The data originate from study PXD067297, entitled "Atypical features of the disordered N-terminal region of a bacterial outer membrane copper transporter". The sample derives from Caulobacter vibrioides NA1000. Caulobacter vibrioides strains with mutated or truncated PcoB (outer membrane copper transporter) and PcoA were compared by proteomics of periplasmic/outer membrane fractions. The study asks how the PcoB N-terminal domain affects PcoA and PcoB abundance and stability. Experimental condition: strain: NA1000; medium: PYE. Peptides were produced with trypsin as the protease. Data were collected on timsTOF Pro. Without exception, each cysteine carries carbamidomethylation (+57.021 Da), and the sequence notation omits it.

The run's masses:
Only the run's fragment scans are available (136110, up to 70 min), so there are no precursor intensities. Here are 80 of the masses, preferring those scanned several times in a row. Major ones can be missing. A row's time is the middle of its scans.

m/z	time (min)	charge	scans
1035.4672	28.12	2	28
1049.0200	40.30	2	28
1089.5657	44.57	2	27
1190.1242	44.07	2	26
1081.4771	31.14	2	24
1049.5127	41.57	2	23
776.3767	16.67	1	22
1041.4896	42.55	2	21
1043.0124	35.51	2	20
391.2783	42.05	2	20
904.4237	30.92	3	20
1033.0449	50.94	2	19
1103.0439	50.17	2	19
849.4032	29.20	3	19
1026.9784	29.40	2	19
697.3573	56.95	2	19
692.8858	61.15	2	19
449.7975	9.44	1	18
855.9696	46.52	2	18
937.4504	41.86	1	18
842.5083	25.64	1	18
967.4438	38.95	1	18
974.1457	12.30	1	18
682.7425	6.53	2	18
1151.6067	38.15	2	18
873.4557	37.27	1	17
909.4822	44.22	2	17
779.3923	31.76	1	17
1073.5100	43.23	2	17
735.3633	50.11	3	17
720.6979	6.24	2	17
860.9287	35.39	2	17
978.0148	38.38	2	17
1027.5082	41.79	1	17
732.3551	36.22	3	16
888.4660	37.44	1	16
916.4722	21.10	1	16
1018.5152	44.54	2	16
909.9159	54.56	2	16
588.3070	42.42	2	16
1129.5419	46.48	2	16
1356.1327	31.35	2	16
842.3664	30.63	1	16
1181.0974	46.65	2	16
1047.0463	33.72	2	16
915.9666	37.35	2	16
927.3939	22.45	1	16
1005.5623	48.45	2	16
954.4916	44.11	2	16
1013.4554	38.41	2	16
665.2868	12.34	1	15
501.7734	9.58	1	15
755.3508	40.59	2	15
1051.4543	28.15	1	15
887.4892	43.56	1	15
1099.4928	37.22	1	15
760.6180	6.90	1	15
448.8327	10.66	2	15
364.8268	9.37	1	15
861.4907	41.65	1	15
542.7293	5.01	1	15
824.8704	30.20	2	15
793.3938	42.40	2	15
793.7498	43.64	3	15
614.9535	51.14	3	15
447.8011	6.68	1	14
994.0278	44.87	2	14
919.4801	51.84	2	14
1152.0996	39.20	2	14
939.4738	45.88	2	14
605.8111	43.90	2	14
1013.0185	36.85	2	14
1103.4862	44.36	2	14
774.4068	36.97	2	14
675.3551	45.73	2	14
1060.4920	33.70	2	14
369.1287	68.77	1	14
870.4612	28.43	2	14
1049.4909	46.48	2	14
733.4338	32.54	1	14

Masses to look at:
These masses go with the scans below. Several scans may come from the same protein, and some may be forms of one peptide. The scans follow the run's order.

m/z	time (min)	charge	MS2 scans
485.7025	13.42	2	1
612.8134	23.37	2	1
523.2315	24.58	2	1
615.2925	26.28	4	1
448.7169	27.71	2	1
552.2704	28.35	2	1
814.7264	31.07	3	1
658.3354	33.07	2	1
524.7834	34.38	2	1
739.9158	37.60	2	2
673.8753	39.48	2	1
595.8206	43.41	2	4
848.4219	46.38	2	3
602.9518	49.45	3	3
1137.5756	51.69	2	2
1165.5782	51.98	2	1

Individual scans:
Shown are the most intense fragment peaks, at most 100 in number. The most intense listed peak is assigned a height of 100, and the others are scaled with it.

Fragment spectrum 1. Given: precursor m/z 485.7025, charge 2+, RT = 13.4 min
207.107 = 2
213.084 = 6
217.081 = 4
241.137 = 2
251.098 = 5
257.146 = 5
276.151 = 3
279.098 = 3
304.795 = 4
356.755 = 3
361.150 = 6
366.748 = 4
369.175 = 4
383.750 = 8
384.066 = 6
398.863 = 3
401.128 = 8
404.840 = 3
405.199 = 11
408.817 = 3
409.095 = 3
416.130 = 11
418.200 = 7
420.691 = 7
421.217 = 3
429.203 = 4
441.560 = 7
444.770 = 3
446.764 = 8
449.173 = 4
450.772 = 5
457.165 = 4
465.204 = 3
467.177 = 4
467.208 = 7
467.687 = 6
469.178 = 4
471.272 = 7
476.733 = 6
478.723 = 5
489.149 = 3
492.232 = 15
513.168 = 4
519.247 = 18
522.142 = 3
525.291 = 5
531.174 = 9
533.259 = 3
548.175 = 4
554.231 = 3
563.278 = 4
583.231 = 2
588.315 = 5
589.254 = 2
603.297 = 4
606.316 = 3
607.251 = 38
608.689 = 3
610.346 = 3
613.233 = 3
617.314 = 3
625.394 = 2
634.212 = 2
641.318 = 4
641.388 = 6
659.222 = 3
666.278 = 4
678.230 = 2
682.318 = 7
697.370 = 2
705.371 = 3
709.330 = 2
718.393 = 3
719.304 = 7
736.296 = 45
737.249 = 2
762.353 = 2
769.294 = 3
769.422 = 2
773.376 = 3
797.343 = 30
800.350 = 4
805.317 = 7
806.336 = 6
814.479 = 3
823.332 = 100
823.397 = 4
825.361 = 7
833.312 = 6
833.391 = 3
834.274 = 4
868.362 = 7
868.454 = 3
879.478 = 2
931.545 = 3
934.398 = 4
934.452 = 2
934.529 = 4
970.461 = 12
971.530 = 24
Identified fragments:
ion	m/z
y2	276.151
y3	405.199
y4	492.232
y5-H2O	589.254
y5	607.251
y6	736.296
y7-H2O	805.317
y7	823.332
Proposed sequence: FSEDSEEK [high, 99%]

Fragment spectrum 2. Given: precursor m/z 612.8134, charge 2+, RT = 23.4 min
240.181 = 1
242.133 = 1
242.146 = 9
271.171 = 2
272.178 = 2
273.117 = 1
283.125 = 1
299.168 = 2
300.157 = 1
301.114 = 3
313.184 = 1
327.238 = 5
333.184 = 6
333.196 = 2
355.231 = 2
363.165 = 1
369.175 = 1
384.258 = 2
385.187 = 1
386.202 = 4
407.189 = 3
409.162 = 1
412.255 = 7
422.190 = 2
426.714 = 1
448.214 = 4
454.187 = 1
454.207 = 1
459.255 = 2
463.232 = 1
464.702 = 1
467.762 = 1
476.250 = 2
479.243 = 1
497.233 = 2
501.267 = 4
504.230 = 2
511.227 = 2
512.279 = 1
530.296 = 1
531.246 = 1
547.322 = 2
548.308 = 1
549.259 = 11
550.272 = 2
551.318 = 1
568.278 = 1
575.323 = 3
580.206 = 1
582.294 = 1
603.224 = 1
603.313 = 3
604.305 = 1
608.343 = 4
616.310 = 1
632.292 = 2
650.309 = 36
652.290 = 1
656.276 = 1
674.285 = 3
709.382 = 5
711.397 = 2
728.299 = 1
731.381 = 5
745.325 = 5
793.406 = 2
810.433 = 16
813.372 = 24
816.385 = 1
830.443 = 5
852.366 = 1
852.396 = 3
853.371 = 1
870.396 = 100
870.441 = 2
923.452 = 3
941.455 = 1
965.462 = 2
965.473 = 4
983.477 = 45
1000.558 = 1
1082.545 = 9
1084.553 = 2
Identified fragments:
ion	m/z
b3	242.146
a4	327.238
y3	333.184
b4	355.231
a5	384.258
y7++	407.189
b5	412.255
y4	448.214
y5-H2O	531.246
a6	547.322
y5	549.259
b6	575.323
precursor-NH3++	604.305
y6-H2O	632.292
y6	650.309
y7	813.372
y8-NH3	853.371
y8	870.396
y9-H2O	965.473
y9	983.477
y10	1082.545
Proposed sequence: AAVIGYTTDTGR [high, 99%]

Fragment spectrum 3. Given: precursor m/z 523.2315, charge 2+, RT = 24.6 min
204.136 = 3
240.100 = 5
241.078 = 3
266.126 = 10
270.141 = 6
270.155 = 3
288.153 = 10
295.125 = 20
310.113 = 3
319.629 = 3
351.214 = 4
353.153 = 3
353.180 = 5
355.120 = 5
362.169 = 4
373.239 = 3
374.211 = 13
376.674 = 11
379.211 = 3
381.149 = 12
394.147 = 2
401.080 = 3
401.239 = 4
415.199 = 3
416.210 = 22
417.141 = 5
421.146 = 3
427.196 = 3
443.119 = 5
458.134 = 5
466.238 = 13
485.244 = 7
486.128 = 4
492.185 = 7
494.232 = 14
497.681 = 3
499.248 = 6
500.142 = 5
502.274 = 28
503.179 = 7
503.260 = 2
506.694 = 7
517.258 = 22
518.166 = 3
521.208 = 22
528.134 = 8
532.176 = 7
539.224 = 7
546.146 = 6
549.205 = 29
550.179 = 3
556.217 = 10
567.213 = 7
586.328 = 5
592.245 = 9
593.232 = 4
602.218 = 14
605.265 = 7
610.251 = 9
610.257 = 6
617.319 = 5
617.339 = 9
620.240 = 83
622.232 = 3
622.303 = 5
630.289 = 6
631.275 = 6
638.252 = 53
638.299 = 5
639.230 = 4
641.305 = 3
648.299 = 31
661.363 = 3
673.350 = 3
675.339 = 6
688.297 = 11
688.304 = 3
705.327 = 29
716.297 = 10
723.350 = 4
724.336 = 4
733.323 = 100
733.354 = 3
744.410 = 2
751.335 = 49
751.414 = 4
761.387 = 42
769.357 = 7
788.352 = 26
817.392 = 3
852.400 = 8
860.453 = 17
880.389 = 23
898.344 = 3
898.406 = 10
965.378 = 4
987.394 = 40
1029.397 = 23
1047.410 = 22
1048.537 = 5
Identified fragments:
ion	m/z
b2-H2O	240.100
b2-NH3	241.078
y2	295.125
int(DGH)	310.113
b6++	319.629
b3-H2O	355.120
int(DGHA)	381.149
b5-H2O	549.205
b5	567.213
a6	610.257
b6-H2O	620.240
b6	638.252
b7-H2O	733.323
b7	751.335
y7	788.352
b8-H2O	880.389
b8	898.406
Proposed sequence: EQDGHAIFE [fairly high, 95%]

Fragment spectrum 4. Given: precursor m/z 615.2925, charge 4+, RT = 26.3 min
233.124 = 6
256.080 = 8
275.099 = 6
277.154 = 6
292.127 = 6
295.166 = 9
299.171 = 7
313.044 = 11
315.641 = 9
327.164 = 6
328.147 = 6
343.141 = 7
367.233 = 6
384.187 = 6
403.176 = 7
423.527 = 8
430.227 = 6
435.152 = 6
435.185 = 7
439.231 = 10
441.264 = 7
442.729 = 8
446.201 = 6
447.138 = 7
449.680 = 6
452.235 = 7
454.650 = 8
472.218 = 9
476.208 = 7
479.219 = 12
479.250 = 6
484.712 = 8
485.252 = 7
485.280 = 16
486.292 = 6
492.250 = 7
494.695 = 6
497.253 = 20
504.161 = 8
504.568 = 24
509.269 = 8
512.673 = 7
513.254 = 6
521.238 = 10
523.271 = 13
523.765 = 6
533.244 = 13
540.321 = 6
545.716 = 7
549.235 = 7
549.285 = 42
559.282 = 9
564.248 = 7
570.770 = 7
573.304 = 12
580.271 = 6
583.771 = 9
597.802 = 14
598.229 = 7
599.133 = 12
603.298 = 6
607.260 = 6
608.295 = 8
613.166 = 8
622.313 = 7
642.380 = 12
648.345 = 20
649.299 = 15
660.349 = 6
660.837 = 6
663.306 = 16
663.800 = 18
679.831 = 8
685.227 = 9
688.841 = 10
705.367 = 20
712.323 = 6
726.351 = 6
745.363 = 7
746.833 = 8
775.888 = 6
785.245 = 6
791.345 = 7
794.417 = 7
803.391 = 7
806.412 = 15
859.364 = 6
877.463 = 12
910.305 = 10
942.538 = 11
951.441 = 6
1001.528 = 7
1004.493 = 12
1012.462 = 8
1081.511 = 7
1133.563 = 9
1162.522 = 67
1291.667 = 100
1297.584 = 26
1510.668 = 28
Identified fragments:
ion	m/z
b7-H2O++	403.176
y9-H2O++	430.227
y9++	439.231
int(PYQG)	446.201
b4	476.208
y5-CH4SO	485.280
y4	492.250
b9++	533.244
y5	549.285
y6	648.345
b11++	663.306
y14-NH3++	688.841
y7	705.367
y21+++	745.363
b13-H2O++	746.833
b14++	791.345
y8	806.412
y9	877.463
b20++	1012.462
y12	1133.563
b10	1162.522
b13	1510.668
Proposed sequence: SHNHPSYIEPYQGAATGVGGIM(ox)R [high, 99%]

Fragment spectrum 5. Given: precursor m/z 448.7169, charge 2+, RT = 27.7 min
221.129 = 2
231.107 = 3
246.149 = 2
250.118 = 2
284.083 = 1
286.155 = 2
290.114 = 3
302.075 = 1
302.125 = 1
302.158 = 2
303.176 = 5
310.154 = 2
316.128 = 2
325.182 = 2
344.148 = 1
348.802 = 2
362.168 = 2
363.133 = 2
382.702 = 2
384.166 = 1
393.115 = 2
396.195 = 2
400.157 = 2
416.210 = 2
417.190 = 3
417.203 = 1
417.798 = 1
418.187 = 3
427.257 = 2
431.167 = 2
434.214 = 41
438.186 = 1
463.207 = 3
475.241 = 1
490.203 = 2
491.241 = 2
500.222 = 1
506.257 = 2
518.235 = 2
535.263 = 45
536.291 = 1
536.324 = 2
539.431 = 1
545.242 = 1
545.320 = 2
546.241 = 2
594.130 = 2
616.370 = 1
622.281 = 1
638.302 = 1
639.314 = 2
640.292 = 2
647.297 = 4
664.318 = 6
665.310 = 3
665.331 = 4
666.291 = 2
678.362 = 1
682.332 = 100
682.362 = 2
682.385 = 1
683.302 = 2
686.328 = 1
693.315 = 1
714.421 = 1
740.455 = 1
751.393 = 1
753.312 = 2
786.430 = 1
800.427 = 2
Identified fragments:
ion	m/z
int(TMG)	290.114
y3	303.176
b3	362.168
y4-NH3	417.190
y4	434.214
y5-NH3	518.235
y5	535.263
y6-H2O	664.318
y6-NH3	665.310
y6	682.332
Proposed sequence: DVFTMGAR [high, 98%]

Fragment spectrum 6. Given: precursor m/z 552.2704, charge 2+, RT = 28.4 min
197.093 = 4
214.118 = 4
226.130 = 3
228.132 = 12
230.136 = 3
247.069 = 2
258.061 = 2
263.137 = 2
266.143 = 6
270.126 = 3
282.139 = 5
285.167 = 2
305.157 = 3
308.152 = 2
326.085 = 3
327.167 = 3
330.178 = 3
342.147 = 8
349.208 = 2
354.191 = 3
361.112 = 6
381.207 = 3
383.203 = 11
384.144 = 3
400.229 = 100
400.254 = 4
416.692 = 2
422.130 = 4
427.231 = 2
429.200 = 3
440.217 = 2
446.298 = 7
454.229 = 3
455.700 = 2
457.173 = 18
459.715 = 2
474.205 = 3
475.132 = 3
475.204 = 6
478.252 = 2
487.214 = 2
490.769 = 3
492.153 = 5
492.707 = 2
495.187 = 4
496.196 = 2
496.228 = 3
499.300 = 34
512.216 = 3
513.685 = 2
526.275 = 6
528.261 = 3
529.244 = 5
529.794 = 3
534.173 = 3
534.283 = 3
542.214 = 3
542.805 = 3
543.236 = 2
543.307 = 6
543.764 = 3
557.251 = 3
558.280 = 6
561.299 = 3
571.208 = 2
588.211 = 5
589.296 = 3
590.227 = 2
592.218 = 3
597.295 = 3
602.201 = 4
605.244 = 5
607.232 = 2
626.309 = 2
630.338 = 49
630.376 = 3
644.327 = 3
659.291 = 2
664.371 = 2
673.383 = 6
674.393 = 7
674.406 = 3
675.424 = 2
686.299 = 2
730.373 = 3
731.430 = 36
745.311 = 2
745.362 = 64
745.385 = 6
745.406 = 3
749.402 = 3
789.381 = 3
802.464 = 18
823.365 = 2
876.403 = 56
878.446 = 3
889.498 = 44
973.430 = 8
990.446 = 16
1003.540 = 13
Identified fragments:
ion	m/z
b2	228.132
y2-H2O	285.167
b3-NH3	342.147
y3-NH3	383.203
y3	400.229
b4-NH3	457.173
b4	474.205
y8-NH3++	487.214
y4	499.300
precursor-NH3++	543.764
b5-NH3	588.211
b5	605.244
y5	630.338
b6-H2O	686.299
y6	745.362
y7	876.403
y8-NH3	973.430
y8	990.446
Proposed sequence: LNMDMVPQR [high, 99%]

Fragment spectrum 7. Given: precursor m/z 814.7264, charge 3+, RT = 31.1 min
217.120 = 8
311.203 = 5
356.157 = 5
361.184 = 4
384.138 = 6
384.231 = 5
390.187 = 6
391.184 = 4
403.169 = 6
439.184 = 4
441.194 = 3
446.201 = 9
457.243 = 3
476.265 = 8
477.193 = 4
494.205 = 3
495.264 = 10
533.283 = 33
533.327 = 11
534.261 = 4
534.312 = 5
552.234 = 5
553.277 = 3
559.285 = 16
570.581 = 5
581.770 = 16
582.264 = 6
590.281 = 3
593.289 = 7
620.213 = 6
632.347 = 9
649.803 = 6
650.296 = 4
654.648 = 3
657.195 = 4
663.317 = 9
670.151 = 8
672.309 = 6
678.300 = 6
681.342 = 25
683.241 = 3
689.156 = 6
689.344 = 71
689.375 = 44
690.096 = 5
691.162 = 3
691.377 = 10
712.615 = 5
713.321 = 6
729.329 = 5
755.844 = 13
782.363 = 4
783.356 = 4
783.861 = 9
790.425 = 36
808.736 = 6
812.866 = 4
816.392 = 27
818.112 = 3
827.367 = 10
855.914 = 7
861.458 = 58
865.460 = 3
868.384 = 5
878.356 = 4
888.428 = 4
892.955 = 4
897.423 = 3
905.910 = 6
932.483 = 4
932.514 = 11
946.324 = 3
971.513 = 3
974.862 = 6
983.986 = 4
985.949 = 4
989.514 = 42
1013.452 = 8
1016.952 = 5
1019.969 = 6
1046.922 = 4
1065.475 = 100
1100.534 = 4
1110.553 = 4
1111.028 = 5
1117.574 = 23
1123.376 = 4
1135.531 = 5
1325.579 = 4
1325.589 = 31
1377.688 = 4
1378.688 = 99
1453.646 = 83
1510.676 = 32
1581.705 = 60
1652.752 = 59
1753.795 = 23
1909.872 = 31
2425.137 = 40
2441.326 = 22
Relative to scan 4, this peptide measures about 15.98 Da lighter. The peaks in common include that scan's b13. Shifted by that mass: scan 4's y4 to 476.265, y6 to 632.347, y7 to 689.375, y8 to 790.425, y12 to 1117.574.
Identified fragments:
ion	m/z
b7-H2O++	403.169
int(PYQG)	446.201
y4	476.265
y11++	495.264
y5	533.283
y12++	559.285
b10++	581.770
int(PSYIE)	590.281
y6	632.347
y14++	689.344
y7	689.375
b13++	755.844
b14-H2O++	782.363
y8	790.425
y9	861.458
b16-H2O++	868.384
b17++	905.910
y10	932.483
y11-H2O	971.513
y19++	983.986
y11	989.514
b9	1065.475
y12-NH3	1100.534
y12	1117.574
b11	1325.589
y14	1377.688
b12	1453.646
b13	1510.676
b14	1581.705
b15	1652.752
b16	1753.795
b18	1909.872
Proposed sequence: SHNHPSYIEPYQGAATGVGGIMR [high, 99%]

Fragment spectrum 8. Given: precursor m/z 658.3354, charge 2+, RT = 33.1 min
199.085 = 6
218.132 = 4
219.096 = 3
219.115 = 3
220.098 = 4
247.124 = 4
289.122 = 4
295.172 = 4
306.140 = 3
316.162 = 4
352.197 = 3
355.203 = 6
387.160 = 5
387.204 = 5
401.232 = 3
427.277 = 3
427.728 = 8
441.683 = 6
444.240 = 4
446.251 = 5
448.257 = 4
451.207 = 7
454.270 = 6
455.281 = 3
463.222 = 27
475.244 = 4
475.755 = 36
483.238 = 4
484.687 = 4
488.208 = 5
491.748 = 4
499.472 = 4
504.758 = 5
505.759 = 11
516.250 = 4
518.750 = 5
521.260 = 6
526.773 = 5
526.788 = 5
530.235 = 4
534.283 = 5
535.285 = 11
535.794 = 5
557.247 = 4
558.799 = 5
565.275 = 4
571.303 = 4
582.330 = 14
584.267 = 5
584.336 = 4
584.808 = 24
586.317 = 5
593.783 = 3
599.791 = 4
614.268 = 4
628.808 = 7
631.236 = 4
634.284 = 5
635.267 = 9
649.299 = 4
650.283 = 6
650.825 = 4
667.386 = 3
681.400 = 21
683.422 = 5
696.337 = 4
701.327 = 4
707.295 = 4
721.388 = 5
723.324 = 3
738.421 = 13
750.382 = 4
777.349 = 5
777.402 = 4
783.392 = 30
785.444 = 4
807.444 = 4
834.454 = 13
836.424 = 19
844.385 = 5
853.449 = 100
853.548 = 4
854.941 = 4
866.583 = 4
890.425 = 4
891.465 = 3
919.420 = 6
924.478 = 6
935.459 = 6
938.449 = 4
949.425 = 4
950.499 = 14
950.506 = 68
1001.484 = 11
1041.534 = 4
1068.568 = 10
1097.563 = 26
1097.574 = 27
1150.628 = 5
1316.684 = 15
Identified fragments:
ion	m/z
y2	219.096
int(PFA)	316.162
b3	355.203
b4	454.270
y4	463.222
b9++	475.755
b5	582.330
b11++	584.808
y6	635.267
b6	681.400
b7-NH3	721.388
b7	738.421
b8-NH3	836.424
y8-H2O	844.385
b8	853.449
b9	950.506
b10	1097.574
Proposed sequence: RPTVQVGDPFAE [high, 99%]

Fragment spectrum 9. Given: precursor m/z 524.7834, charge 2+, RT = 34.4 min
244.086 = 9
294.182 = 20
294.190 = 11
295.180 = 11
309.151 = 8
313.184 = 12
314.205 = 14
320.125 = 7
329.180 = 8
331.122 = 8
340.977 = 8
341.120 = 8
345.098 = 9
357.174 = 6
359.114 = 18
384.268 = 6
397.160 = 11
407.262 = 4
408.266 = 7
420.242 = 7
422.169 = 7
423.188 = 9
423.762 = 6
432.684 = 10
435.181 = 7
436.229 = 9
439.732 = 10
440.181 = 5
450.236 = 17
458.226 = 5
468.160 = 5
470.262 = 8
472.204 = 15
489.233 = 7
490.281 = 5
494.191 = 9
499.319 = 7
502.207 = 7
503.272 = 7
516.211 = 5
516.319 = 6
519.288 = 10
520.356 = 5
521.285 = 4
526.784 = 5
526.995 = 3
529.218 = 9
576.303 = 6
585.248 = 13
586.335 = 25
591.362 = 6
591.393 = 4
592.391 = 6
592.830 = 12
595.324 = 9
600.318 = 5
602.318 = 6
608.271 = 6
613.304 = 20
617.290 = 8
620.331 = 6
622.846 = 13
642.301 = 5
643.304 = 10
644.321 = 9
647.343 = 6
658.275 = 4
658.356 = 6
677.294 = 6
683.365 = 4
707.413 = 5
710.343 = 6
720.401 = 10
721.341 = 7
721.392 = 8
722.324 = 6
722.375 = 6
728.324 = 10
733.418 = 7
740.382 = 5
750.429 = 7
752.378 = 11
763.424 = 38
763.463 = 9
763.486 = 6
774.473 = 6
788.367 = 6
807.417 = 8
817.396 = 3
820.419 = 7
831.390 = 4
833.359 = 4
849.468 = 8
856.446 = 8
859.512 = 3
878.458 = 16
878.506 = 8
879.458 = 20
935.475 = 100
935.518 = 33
Identified fragments:
ion	m/z
y2	294.182
int(GDAI)	357.174
y3	407.262
y8++	439.732
b5-H2O	440.181
y4	520.356
b6	529.218
y5	591.393
b7	642.301
y7	763.424
y8	878.458
y9	935.475
Proposed sequence: IGDGDAIIFK [high, 99%]

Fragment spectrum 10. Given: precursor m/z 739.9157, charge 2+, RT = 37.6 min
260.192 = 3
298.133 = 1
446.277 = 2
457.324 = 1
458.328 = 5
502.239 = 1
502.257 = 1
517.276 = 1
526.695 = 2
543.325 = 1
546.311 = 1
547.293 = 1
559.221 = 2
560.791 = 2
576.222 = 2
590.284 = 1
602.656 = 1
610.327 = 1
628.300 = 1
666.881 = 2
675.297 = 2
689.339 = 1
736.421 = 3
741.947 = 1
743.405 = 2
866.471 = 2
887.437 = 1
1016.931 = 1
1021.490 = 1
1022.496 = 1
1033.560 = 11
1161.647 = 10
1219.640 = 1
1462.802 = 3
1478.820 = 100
Identified fragments:
ion	m/z
y2	260.192
b4	446.277
y4	458.328
b9-H2O++	502.239
y9++	517.276
b5	543.325
b10++	560.791
b11++	610.327
int(PAEYDV)	675.297
y6	736.421
b7	743.405
b9	1021.490
b9 M+1	1022.496
y9	1033.560
y10	1161.647
b11	1219.640
precursor	1478.820
Proposed sequence: FGLKPAEYDVVLK [high, 99%]

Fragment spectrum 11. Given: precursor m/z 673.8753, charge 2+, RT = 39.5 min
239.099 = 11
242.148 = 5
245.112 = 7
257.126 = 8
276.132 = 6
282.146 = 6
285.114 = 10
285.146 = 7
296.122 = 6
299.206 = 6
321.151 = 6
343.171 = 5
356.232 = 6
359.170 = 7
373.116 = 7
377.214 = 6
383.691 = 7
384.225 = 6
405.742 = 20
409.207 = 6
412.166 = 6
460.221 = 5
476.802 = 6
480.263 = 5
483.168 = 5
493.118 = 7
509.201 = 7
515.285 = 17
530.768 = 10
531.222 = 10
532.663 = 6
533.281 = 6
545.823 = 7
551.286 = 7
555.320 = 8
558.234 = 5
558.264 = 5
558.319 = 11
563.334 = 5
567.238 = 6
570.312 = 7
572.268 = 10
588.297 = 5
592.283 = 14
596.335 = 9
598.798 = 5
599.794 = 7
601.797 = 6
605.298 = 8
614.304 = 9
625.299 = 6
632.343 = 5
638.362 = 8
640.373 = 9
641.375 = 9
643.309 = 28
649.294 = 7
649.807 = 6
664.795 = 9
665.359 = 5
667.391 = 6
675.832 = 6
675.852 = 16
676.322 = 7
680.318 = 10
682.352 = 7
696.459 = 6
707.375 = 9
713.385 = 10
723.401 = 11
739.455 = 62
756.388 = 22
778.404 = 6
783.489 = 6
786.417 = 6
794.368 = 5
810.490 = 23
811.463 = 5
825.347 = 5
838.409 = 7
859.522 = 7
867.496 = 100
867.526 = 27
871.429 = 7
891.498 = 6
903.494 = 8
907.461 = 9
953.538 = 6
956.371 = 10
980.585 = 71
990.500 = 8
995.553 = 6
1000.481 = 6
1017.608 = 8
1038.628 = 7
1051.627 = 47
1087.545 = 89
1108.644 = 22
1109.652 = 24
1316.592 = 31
Identified fragments:
ion	m/z
y2	239.099
int(AGI)	242.148
y3	296.122
b8++	405.742
b12-H2O++	545.823
b6	640.373
precursor-NH3++	665.359
y8	707.375
b7	739.455
b8	810.490
b9	867.496
b10	980.585
b11	1051.627
b12	1108.644
b12 M+1	1109.652
Proposed sequence: RLVDGVVAGIAGYG [high, 99%]

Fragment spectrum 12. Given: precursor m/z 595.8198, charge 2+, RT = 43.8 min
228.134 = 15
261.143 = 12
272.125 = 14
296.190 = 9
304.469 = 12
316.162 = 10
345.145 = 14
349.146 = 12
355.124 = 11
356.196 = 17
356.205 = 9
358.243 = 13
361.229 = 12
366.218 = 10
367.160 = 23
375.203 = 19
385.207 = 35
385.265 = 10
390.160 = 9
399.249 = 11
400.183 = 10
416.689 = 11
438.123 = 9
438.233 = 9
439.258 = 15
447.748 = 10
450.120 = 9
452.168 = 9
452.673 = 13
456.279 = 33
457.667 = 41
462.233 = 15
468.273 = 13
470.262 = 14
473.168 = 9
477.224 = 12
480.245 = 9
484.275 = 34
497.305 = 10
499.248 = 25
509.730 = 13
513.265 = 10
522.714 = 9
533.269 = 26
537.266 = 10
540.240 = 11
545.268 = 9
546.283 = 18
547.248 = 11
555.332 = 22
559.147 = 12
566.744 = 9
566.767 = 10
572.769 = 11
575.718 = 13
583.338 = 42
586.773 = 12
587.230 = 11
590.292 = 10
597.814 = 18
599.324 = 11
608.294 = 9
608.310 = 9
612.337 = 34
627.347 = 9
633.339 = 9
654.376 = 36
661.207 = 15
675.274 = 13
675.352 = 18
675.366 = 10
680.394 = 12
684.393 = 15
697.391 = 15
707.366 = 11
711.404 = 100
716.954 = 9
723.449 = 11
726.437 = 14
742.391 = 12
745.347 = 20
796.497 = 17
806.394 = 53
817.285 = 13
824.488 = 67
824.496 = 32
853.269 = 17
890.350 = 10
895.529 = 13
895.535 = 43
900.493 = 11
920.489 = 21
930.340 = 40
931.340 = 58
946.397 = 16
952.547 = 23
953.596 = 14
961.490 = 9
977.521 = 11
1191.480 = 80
Relative to scan 11, this peptide measures about 156.11 Da lighter. The peaks in common include that scan's y8. Moved by the same mass: scan 11's b7 to 583.338 (b6 here), b8 to 654.376 (b7 here), b10 to 824.488 (b9 here), b11 to 895.529 (b10 here), b12 to 952.547 (b11 here).
Identified fragments:
ion	m/z
int(VAG)	228.134
int(VDG)	272.125
y4	367.160
b4	385.207
a5	456.279
y5	480.245
b5	484.275
y6	537.266
b6	583.338
y7	608.310
b7	654.376
y8	707.366
b8	711.404
a9	796.497
b9	824.488
b10	895.529
b11	952.547
Proposed sequence: LVDGVVAGIAGYG [high, 99%]

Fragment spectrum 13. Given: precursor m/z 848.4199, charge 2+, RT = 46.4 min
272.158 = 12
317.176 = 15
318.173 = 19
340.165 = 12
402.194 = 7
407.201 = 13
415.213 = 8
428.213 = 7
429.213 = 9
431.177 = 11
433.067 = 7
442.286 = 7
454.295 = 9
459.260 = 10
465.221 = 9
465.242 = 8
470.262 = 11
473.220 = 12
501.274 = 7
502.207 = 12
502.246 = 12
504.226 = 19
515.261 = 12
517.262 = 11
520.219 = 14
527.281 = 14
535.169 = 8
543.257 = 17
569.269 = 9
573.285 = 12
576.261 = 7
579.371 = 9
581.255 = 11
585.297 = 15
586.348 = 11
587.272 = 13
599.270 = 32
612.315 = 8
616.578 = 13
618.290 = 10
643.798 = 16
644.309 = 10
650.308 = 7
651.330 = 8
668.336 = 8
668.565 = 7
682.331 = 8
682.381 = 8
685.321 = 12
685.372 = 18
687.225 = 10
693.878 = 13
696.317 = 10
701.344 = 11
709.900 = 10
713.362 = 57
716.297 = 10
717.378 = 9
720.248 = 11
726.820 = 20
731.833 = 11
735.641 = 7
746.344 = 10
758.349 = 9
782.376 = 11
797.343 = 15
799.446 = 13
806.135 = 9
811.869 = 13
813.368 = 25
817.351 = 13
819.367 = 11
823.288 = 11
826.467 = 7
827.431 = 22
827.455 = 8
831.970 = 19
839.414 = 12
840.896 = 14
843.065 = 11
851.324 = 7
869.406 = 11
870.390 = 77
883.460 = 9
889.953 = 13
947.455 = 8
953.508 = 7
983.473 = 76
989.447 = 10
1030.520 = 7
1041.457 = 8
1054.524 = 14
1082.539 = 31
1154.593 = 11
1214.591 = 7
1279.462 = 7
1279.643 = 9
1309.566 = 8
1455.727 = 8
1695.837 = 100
Relative to scan 2, the neutral mass is about 471.21 Da heavier. The peaks in common include scan 2's y6, y7, y8, y9 and y10. Shifted by that mass: scan 2's b3 to 713.362 (b7 here), b5 to 883.460 (b9 here).
Identified fragments:
ion	m/z
a5	515.261
b5	543.257
y6	650.308
b7	713.362
y7	813.368
precursor-H2O++	839.414
y8	870.390
b9	883.460
y9	983.473
y10	1082.539
Proposed sequence: WGLDAAVIGYTTDTGR [fairly high, 90%]

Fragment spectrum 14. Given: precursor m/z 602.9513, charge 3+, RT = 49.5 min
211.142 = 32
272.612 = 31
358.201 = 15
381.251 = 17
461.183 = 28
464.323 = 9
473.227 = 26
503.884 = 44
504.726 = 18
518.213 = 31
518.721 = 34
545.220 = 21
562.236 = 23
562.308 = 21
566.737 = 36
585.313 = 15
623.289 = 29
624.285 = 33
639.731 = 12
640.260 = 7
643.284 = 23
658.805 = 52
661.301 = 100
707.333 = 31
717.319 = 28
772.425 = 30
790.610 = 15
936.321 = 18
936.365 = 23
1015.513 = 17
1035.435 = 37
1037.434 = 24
Identified fragments:
ion	m/z
int(PL)	211.142
b5-H2O++	272.612
int(VPLA)	381.251
b4	461.183
b9++	518.213
b5	562.236
b10++	566.737
b11++	623.289
b6-H2O	643.284
b12++	658.805
b6	661.301
b13++	707.333
y7	772.425
b8	936.365
b9	1035.435
Proposed sequence: HHGETVCDVPLAPLFD [high, 99%]

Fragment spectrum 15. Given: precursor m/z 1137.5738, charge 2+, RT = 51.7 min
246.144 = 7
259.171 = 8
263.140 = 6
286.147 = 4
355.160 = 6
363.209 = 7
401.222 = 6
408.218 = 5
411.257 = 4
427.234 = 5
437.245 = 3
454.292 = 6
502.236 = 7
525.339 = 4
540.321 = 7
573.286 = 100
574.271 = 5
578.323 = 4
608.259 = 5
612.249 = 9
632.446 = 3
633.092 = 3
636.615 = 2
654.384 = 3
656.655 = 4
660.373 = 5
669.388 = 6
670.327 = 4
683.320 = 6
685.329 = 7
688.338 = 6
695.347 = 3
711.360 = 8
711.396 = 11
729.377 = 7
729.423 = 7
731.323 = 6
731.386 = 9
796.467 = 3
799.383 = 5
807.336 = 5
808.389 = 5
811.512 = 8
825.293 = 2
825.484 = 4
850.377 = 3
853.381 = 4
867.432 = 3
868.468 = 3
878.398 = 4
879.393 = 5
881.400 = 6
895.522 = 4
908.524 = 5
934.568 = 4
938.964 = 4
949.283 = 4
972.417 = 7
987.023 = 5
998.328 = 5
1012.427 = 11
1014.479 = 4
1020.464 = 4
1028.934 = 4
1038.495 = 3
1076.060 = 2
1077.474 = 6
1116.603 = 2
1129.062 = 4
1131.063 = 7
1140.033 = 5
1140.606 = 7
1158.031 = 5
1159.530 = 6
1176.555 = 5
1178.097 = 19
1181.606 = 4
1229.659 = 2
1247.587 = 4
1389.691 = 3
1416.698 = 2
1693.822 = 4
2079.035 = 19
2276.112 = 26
Compared with scan 12, the neutral mass is about 1083.51 Da heavier. The peaks in common include that scan's b7, b8 and b10.
Identified fragments:
ion	m/z
y6	573.286
b7	654.384
y8-H2O	711.360
b8	711.396
y8	729.377
b10	895.522
precursor-NH3++	1129.062
y12	1159.530
Proposed sequence: LVDGVVAGIAGYGNCVGVPTVAGE [low, 55%]

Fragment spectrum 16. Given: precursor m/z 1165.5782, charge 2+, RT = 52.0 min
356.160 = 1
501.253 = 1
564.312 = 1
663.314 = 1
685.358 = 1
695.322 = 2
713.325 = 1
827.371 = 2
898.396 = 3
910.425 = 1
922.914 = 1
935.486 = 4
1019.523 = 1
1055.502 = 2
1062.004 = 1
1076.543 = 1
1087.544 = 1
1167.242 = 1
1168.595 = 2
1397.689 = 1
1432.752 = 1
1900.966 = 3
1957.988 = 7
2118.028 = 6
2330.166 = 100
Identified fragments:
ion	m/z
b7-H2O	695.322
b7	713.325
b8	827.371
b9	898.396
y9	935.486
y14	1432.752
y19	1900.966
y20	1957.988
y21	2118.028
precursor	2330.166
Proposed sequence: VICGPGENAGVIDIGDGDAIIFK [fairly high, 90%]

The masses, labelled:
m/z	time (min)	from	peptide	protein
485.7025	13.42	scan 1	FSEDSEEK	purL
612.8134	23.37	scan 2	AAVIGYTTDTGR	purL
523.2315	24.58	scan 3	EQDGHAIFE	purL
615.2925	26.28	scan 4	SHNHPSYIEPYQGAATGVGGIM(ox)R	purL
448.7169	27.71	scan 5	DVFTMGAR	purL
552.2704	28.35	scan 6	LNMDMVPQR	purL
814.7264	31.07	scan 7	SHNHPSYIEPYQGAATGVGGIMR	purL
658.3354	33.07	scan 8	RPTVQVGDPFAE	purL
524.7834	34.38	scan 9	IGDGDAIIFK	purL
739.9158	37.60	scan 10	FGLKPAEYDVVLK	purL
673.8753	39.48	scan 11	RLVDGVVAGIAGYG	purL
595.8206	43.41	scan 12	LVDGVVAGIAGYG	purL
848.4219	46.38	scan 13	WGLDAAVIGYTTDTGR	purL
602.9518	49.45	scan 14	HHGETVCDVPLAPLFD	purL
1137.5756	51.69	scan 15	LVDGVVAGIAGYGNCVGVPTVAGE (uncertain)	purL, if the peptide is right
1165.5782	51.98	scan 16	VICGPGENAGVIDIGDGDAIIFK	purL

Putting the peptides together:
- Scans 1, 2, 3, 4, 5, 6, 7, 8, 9, 10, 11, 12, 13, 14 and 16: 14 peptides of Phosphoribosylformylglycinamidine synthase subunit PurL (purL, Q9A5F0). These scans cover residues 19-31, 72-94, 97-127, 147-160, 231-250, 294-302, 329-337, 339-354 and 359-374 of its 739 residues. Scan 15 may belong here too.